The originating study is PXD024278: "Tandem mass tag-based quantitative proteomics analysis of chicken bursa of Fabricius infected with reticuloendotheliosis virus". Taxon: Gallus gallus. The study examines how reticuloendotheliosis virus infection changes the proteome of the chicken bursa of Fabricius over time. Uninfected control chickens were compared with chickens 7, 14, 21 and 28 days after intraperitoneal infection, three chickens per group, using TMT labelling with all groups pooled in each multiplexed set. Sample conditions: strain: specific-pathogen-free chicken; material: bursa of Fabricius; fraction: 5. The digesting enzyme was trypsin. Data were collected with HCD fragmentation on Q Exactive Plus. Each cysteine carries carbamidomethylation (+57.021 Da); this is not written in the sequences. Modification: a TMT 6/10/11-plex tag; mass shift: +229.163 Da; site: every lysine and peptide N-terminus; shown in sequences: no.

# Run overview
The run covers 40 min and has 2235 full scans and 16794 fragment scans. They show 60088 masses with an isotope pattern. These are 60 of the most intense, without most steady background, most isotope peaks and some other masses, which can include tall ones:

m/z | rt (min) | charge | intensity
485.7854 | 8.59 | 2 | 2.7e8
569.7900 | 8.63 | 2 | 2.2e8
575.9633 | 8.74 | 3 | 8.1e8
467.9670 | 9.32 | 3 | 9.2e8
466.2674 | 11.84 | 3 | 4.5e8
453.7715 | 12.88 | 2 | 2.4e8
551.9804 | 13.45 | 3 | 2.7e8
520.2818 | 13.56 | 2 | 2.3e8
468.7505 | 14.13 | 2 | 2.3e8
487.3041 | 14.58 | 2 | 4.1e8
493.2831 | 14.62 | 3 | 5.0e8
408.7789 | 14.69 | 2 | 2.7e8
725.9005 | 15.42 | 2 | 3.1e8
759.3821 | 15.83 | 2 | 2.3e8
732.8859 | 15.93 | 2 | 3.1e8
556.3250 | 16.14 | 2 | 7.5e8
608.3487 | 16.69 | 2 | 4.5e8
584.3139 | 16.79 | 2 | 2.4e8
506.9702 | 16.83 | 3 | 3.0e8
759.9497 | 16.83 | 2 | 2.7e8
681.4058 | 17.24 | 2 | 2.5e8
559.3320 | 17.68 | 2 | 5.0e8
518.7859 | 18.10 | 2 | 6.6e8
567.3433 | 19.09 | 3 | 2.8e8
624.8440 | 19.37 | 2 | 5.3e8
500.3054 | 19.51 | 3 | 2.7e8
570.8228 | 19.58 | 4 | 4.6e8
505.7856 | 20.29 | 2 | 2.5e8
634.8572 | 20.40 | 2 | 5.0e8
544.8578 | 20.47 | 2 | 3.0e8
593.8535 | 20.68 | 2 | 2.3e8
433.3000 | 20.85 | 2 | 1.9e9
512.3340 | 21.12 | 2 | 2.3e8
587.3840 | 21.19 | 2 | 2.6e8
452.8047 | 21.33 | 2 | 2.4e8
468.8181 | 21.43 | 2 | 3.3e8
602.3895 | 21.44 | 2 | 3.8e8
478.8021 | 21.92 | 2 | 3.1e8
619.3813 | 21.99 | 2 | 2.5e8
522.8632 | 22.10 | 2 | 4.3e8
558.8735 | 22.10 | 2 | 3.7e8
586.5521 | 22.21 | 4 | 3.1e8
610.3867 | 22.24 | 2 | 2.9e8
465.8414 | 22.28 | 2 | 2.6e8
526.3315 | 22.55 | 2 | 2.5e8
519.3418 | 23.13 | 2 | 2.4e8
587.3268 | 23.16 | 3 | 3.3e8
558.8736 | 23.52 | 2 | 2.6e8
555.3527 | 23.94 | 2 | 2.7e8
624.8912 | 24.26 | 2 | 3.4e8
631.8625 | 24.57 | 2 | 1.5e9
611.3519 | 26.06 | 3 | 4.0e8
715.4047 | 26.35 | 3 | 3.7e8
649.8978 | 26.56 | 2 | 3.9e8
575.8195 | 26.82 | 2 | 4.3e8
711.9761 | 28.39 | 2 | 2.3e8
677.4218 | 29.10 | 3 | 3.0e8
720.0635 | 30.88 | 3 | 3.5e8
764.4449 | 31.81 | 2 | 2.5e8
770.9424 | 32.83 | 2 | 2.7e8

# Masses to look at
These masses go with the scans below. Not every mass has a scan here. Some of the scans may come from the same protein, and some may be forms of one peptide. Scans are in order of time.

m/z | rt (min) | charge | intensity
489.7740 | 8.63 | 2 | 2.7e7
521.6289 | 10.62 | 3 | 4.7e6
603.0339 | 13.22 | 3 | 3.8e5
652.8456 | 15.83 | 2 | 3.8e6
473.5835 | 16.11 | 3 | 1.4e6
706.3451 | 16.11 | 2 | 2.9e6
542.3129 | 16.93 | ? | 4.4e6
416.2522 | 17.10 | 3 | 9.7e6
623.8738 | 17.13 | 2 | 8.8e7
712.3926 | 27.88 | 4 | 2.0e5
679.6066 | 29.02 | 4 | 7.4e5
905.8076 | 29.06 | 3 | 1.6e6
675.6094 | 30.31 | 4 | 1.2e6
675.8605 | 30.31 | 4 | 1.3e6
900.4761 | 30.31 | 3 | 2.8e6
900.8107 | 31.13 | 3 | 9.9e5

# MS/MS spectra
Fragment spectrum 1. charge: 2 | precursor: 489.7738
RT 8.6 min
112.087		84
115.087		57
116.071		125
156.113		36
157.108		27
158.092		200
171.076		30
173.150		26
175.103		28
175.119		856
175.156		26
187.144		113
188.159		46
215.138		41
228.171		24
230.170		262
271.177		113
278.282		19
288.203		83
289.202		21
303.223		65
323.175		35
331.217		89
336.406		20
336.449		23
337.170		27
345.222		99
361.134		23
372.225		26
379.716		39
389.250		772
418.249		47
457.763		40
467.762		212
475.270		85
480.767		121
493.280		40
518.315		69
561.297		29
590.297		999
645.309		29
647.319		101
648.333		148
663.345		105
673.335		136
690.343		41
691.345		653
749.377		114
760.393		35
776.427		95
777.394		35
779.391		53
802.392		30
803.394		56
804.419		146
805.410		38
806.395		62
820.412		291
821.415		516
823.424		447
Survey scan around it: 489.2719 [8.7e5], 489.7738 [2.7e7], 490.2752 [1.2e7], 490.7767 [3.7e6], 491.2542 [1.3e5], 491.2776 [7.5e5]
Matched peaks: 175.119: y1 +R, 288.203: y2 +I, 389.250: y3 +T, 561.297: y5 +GD, 648.333: y6 +S, 331.217: b1 +T, 418.249: b2 +S, 475.270: b3 +G, 590.297: b4 +D, 691.345: b5 +T, 157.108: y1-18, 158.092: y1-17, 271.177: y2-17, 372.225: y3-17, 673.335: b5-18, 303.223: a1, 663.345: a5, 480.767: precursor-18(2+), 187.144: internal TI-28, 215.138: internal TI, 361.134: internal SGDT, 112.087: imm R-17, 230.170: tag ion
Possible sequences:
1) TSGDTIR | 90%

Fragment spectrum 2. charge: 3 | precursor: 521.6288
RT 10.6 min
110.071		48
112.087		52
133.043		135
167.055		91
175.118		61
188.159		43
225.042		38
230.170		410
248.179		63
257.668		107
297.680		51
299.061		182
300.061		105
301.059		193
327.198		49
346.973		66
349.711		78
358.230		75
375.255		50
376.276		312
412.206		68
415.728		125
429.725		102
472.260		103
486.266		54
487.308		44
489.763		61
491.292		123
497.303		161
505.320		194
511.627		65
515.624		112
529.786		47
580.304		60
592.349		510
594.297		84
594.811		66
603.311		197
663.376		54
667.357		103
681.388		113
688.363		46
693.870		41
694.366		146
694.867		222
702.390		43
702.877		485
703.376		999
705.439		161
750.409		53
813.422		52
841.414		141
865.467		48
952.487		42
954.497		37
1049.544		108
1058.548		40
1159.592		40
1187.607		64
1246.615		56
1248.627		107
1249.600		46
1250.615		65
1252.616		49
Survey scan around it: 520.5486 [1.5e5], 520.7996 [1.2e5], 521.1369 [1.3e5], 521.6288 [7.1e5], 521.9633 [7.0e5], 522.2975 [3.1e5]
Matched peaks: 376.276: y1 +K, 505.320: y2 +E, 592.349: y3 +S, 705.439: y4 +L, 865.467: y5 +C, 952.487: y6 +S, 1049.544: y7 +P, 358.230: b1 +Q, 257.668: b2(2+) +R, 349.711: b4(2+) +PS, 429.725: b5(2+) +C, 486.266: b6(2+) +L, 1058.548: b7 +S, 529.786: b7(2+), 1187.607: b8 +E, 594.297: b8(2+), 487.308: y2-18, 594.811: y8-17(2+), 497.303: b2-17, 297.680: b3-17(2+), 681.388: b4-17, 841.414: b5-17, 954.497: b6-17, 515.624: precursor-18(3+), 112.087: imm R-17, 133.043: imm C(cam), 230.170: tag ion
Possible sequences:
1) QRPSCLSEK | 99%

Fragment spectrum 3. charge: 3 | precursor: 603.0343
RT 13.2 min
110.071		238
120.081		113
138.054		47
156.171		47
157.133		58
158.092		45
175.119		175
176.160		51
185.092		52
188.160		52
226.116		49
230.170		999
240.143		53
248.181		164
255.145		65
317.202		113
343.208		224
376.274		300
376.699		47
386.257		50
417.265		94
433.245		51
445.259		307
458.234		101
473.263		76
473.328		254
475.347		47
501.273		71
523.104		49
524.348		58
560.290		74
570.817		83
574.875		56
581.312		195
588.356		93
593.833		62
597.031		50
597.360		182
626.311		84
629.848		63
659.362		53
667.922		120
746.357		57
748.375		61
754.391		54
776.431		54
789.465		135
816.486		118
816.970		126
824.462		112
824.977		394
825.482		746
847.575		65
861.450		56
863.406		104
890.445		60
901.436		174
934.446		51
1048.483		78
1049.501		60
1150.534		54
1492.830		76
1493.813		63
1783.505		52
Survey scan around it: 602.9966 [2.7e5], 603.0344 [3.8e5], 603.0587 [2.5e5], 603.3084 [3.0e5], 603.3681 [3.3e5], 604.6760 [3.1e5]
Matched peaks: 376.274: y1 +K, 847.575: y3 +NK, 524.348: y5(2+) +TV, 574.875: y6(2+) +T, 667.922: y8(2+) +SV, 473.263: b2 +NE, 560.290: b3 +S, 659.362: b4 +V, 861.450: b6 +TT, 445.259: a2, 597.031: precursor-18(3+), 597.360: precursor-17(3+), 230.170: tag ion
Possible sequences:
1) NESVTTVNKK | 99%

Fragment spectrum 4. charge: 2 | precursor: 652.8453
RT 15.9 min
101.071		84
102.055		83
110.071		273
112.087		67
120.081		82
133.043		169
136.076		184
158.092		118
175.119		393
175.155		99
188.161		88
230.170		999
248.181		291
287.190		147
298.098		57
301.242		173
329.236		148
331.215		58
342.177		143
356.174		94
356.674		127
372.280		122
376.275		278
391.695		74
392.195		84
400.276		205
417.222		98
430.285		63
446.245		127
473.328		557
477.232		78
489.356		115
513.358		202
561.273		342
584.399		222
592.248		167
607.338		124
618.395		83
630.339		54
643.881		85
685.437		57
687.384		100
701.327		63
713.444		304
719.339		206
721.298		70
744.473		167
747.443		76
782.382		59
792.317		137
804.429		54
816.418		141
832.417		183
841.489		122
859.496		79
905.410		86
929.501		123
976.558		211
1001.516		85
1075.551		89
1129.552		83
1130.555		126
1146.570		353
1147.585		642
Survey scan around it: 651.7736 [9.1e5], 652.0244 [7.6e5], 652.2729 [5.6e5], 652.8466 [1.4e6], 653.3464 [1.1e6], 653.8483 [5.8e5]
Matched peaks: 175.119: y1 +R, 592.248: y4 +QCE, 721.298: y5 +E, 792.317: y6 +A, 905.410: y7 +L, 287.190: b1 +G, 400.276: b2 +L, 513.358: b3 +L, 584.399: b4 +A, 713.444: b5 +E, 841.489: b6 +Q, 1001.516: b7 +C, 1130.555: b8 +E, 158.092: y1-17, 372.280: a2, 685.437: a5, 101.071: imm Q, 102.055: imm E, 112.087: imm R-17, 133.043: imm C(cam), 230.170: tag ion
Possible sequences:
1) GLLAEQCER | 99%

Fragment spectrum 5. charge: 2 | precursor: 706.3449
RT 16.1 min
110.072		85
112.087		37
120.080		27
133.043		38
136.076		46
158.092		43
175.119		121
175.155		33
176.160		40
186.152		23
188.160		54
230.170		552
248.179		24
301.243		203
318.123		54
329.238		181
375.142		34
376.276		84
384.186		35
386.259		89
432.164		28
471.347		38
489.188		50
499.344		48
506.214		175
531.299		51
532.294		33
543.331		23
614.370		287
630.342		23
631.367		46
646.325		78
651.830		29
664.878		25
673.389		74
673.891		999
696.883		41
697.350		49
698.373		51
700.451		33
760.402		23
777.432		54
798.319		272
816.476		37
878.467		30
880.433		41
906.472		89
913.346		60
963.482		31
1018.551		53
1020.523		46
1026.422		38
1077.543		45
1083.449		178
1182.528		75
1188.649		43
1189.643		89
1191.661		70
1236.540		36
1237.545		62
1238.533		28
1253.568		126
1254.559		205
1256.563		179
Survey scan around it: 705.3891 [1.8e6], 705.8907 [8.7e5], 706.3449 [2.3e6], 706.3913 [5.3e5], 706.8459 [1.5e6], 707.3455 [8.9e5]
Matched peaks: 175.119: y1 +R, 506.214: y5, 798.319: y7 +YE, 913.346: y8 +D, 1026.422: y9 +I, 1083.449: y10 +G, 329.238: b1 +V, 386.259: b2 +G, 499.344: b3 +I, 614.370: b4 +D, 777.432: b5 +Y, 906.472: b6 +E, 1020.523: b8 +GG, 1077.543: b9 +G, 158.092: y1-17, 318.123: y2-17, 375.142: y3-17, 432.164: y4-17, 489.188: y5-17, 301.243: a1, 471.347: a3, 112.087: imm R-17, 133.043: imm C(cam), 136.076: imm Y, 230.170: tag ion
Possible sequences:
1) VGIDYEGGGCR | 99%

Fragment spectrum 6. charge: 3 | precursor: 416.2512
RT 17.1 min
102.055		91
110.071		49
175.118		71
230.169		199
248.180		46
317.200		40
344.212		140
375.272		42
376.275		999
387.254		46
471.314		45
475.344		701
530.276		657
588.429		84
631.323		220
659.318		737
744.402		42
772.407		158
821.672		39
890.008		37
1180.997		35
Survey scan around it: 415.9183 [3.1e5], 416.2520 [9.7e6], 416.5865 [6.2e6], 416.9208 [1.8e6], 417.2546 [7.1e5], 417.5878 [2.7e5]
Matched peaks: 376.275: y1 +K, 475.344: y2 +V, 588.429: y3 +L, 344.212: b1 +N, 530.276: b3 +AD, 659.318: b4 +E, 772.407: b5 +L, 387.254: a2, 631.323: a4, 744.402: a5, 102.055: imm E, 230.169: tag ion
Possible sequences:
1) NADELVK | 98%

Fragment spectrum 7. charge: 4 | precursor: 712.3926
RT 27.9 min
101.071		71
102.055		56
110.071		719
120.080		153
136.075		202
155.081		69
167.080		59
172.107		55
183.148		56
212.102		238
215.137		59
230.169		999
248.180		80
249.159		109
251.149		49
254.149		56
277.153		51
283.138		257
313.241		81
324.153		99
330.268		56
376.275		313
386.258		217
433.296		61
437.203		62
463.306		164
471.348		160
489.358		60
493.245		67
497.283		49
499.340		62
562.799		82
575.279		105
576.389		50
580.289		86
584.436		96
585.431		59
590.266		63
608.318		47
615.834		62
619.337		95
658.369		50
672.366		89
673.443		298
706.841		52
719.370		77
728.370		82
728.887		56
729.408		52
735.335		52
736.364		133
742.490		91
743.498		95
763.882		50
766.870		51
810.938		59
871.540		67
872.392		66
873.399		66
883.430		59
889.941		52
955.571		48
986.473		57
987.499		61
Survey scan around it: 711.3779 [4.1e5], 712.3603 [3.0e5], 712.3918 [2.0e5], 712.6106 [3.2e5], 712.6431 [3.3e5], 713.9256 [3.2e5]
Matched peaks: 376.275: y1 +K, 463.306: y2 +S, 576.389: y3 +L, 673.443: y4 +P, 955.571: y7 +PGQ, 658.369: b4, 562.799: b8(2+), 619.337: b9(2+) +L, 728.370: b11(2+) +MS, 889.941: b14(2+) +PPE, 719.370: b11-18(2+), 283.138: internal PGQ, 324.153: internal PPE, 101.071: imm Q, 102.055: imm E, 110.071: imm H, 230.169: tag ion
Possible sequences:
1) VNQSLESHLMSPPEIPGQPLSK | 90%

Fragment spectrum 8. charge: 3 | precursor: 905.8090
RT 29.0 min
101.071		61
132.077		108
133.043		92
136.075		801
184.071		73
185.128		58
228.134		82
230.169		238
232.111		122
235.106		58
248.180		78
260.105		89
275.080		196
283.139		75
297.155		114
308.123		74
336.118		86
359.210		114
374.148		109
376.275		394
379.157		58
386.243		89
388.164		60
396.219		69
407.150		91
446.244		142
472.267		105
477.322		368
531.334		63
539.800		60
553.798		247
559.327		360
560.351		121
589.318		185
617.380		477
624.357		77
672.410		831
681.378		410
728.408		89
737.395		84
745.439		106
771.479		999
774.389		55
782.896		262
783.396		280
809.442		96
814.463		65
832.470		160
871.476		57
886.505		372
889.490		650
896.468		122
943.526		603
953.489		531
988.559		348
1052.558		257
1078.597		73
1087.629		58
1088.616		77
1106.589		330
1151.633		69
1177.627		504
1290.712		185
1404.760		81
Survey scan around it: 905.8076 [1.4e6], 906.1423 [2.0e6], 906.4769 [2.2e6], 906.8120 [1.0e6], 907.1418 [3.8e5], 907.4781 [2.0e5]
Matched peaks: 376.275: y1 +K, 477.322: y2 +T, 624.357: y3 +M[+15.9949], 681.378: y4 +G, 809.442: y5 +Q, 896.468: y6 +S, 953.489: y7 +G, 1052.558: y8 +V, 1151.633: y9 +V, 359.210: b1 +E, 446.244: b2 +S, 559.327: b3 +I, 672.410: b4 +L, 771.479: b5 +V, 886.505: b6 +N[+0.9840], 943.526: b7 +G, 1106.589: b8 +Y, 1177.627: b9 +A, 1290.712: b10 +L, 1404.760: b11 +N, 617.380: y4-64, 745.439: y5-64, 396.219: y5-18(2+), 832.470: y6-64, 889.490: y7-64, 988.559: y8-64, 1087.629: y9-64, 531.334: a3, 1078.597: a8, 185.128: internal AL, 228.134: internal LN, 232.111: internal CV-28, 235.106: internal YA, 260.105: internal CV, 275.080: internal NC, 336.118: internal N[+0.9840]GY, 374.148: internal NCV, 388.164: internal LNC, 101.071: imm Q, 133.043: imm C(cam), 136.075: imm Y, 230.169: tag ion
Possible sequences:
1) ESILVN[+0.9840]GYALNCVVGSQGM[+15.9949]TK | 99%

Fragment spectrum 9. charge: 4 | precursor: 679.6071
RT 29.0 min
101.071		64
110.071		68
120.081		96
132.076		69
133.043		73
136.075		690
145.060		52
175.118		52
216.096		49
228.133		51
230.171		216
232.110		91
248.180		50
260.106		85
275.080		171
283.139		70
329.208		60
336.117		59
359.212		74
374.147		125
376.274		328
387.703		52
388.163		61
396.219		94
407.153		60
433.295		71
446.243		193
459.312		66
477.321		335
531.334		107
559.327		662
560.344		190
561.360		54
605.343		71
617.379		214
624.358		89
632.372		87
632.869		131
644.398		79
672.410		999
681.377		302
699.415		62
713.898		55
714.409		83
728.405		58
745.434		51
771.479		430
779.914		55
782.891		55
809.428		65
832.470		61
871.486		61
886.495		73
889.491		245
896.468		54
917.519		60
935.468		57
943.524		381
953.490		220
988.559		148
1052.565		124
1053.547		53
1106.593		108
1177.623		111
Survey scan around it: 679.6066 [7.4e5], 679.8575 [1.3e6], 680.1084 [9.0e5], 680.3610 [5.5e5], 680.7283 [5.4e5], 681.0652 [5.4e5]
Same neutral mass as scan 8, at another charge and at about the same time. The peaks in common include scan 8's y1, y2, y3, y4, y5, y6, y7 and y8.
Matched peaks: 376.274: y1 +K, 477.321: y2 +T, 624.358: y3 +M[+15.9949], 681.377: y4 +G, 809.428: y5 +Q, 896.468: y6 +S, 953.490: y7 +G, 1052.565: y8 +V, 359.212: b1 +E, 446.243: b2 +S, 559.327: b3 +I, 672.410: b4 +L, 771.479: b5 +V, 886.495: b6 +N[+0.9840], 943.524: b7 +G, 1106.593: b8 +Y, 1177.623: b9 +A, 459.312: y2-18, 617.379: y4-64, 745.434: y5-64, 396.219: y5-18(2+), 832.470: y6-64, 889.491: y7-64, 935.468: y7-18, 988.559: y8-64, 531.334: a3, 145.060: internal GS, 216.096: internal SQ, 228.133: internal LN, 232.110: internal CV-28, 260.106: internal CV, 275.080: internal NC, 336.117: internal N[+0.9840]GY, 374.147: internal NCV, 388.163: internal LNC, 407.153: internal N[+0.9840]GYA, 101.071: imm Q, 133.043: imm C(cam), 136.075: imm Y, 230.171: tag ion
Possible sequences:
1) ESILVN[+0.9840]GYALNCVVGSQGM[+15.9949]TK | 98%

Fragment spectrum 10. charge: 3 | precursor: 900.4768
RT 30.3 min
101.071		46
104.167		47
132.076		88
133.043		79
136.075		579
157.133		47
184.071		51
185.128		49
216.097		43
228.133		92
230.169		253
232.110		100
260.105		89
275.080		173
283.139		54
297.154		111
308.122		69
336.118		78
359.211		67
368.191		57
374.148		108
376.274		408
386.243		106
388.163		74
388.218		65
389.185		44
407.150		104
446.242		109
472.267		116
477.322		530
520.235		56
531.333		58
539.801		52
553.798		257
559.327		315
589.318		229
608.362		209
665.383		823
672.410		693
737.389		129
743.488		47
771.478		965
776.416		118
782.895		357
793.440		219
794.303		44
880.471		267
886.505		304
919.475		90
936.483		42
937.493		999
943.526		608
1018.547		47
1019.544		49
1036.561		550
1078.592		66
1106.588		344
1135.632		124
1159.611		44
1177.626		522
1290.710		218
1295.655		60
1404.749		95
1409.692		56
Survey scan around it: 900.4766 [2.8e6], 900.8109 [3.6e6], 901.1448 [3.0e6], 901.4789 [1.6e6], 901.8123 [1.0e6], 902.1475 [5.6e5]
Relative to scan 9, this peptide measures about 15.99 Da lighter. Recurring here: scan 9's b4, b5, b6, b7, b8, b9, y1 and y2. Shifted by that mass: that scan's y3 to 608.362, y4 to 665.383, y5 to 793.440, y6 to 880.471, y7 to 937.493.
Matched peaks: 376.274: y1 +K, 477.322: y2 +T, 608.362: y3 +M, 665.383: y4 +G, 793.440: y5 +Q, 880.471: y6 +S, 937.493: y7 +G, 1036.561: y8 +V, 1135.632: y9 +V, 1295.655: y10 +C, 1409.692: y11 +N, 359.211: b1 +E, 446.242: b2 +S, 559.327: b3 +I, 672.410: b4 +L, 771.478: b5 +V, 886.505: b6 +N[+0.9840], 943.526: b7 +G, 1106.588: b8 +Y, 1177.626: b9 +A, 1290.710: b10 +L, 1404.749: b11 +N, 776.416: y5-17, 388.218: y5-18(2+), 919.475: y7-18, 1018.547: y8-18, 1019.544: y8-17, 1159.611: b9-18, 531.333: a3, 743.488: a5, 1078.592: a8, 157.133: internal AL-28, 185.128: internal AL, 216.097: internal SQ, 228.133: internal LN, 232.110: internal CV-28, 260.105: internal CV, 275.080: internal NC, 336.118: internal N[+0.9840]GY, 374.148: internal NCV, 388.163: internal LNC, 101.071: imm Q, 133.043: imm C(cam), 136.075: imm Y, 230.169: tag ion
Possible sequences:
1) ESILVN[+0.9840]GYALNCVVGSQGMTK | 99%

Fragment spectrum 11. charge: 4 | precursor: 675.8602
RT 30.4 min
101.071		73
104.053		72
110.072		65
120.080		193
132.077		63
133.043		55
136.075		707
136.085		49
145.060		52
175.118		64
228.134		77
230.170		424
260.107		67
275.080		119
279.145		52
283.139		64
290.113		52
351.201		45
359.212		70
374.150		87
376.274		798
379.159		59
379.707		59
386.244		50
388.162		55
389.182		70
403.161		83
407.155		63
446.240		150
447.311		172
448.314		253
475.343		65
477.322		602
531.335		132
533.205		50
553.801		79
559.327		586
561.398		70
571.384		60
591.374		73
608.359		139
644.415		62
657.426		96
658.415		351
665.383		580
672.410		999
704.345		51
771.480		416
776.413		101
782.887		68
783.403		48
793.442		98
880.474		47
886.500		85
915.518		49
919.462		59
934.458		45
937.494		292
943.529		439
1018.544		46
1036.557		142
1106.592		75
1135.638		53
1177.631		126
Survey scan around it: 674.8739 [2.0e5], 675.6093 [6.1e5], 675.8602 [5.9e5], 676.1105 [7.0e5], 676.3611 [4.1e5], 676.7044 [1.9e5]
Matched peaks: 376.274: y1 +K, 477.322: y2 +T, 608.359: y3 +M, 665.383: y4 +G, 793.442: y5 +Q, 880.474: y6 +S, 937.494: y7 +G, 1036.557: y8 +V, 1135.638: y9 +V, 359.212: b1 +E, 446.240: b2 +S, 559.327: b3 +I, 672.410: b4 +L, 771.480: b5 +V, 886.500: b6 +N[+0.9840], 943.529: b7 +G, 1106.592: b8 +Y, 1177.631: b9 +A, 776.413: y5-17, 1018.544: y8-18, 531.335: a3, 644.415: a4, 145.060: internal GS, 228.134: internal LN, 260.107: internal CV, 275.080: internal NC, 374.150: internal NCV, 388.162: internal LNC, 407.155: internal N[+0.9840]GYA, 101.071: imm Q, 104.053: imm M, 133.043: imm C(cam), 136.075: imm Y, 230.170: tag ion
Possible sequences:
1) ESILVN[+0.9840]GYALNCVVGSQGMTK isolated at M+1 | 90%

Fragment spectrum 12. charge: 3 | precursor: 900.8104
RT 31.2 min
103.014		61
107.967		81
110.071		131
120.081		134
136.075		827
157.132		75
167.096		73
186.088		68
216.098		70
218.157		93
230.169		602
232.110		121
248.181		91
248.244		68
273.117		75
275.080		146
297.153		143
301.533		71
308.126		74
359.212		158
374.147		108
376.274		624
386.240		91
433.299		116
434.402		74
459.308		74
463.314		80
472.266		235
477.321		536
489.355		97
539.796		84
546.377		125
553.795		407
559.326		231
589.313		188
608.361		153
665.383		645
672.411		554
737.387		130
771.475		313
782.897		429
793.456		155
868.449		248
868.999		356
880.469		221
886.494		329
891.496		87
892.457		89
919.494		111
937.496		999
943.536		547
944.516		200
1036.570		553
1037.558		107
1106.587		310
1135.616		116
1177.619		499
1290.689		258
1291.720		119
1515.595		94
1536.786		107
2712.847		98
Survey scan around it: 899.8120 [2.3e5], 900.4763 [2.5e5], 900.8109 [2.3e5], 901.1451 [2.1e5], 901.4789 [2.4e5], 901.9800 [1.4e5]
Matched peaks: 376.274: y1 +K, 477.321: y2 +T, 608.361: y3 +M, 665.383: y4 +G, 793.456: y5 +Q, 880.469: y6 +S, 937.496: y7 +G, 1036.570: y8 +V, 1135.616: y9 +V, 359.212: b1 +E, 559.326: b3 +SI, 672.411: b4 +L, 771.475: b5 +V, 886.494: b6 +N[+0.9840], 943.536: b7 +G, 1106.587: b8 +Y, 1177.619: b9 +A, 1290.689: b10 +L, 459.308: y2-18, 919.494: y7-18, 186.088: internal QG, 216.098: internal SQ, 273.117: internal GSQ, 275.080: internal NC, 374.147: internal NCV, 136.075: imm Y, 230.169: tag ion
Possible sequences:
1) ESILVN[+0.9840]GYALNCVVGSQGMTK isolated at M+1 | 90%

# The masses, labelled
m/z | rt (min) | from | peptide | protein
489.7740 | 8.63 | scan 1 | TSGDTIR | TCP1
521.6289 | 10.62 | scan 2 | QRPSCLSEK | EIF4ENIF1
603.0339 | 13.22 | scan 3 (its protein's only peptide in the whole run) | NESVTTVNKK | PWWP2A (rests on one peptide)
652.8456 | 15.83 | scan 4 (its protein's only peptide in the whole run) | GLLAEQCER | YARS2 (rests on one peptide)
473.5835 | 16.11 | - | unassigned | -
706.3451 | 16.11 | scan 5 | VGIDYEGGGCR | PLOD1
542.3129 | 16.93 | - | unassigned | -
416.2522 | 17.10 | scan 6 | NADELVK | TCP1
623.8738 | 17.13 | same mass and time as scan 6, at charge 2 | NADELVK | TCP1
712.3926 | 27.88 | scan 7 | VNQSLESHLMSPPEIPGQPLSK | EIF4ENIF1
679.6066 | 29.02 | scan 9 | ESILVN[+0.9840]GYALNCVVGSQGM[+15.9949]TK | TCP1
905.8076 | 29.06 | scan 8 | ESILVN[+0.9840]GYALNCVVGSQGM[+15.9949]TK | TCP1
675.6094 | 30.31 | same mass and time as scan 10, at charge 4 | ESILVN[+0.9840]GYALNCVVGSQGMTK | TCP1
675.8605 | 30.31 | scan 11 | ESILVN[+0.9840]GYALNCVVGSQGMTK isolated at M+1 | TCP1
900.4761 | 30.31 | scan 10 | ESILVN[+0.9840]GYALNCVVGSQGMTK | TCP1
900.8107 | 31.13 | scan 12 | ESILVN[+0.9840]GYALNCVVGSQGMTK isolated at M+1 | TCP1

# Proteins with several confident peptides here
- Scans 1, 6, 8, 9, 10, 11 and 12: 3 peptides of T-complex protein 1 subunit alpha (TCP1, Q5ZMG9). These scans cover residues 15-21, 106-112 and 210-230 of its 558 residues.
- Scans 2 and 7: 2 peptides of Eukaryotic translation initiation factor 4E nuclear import factor 1 (EIF4ENIF1, A0A8V0ZTU2). These scans cover residues 66-74 and 525-546 of its 1002 residues.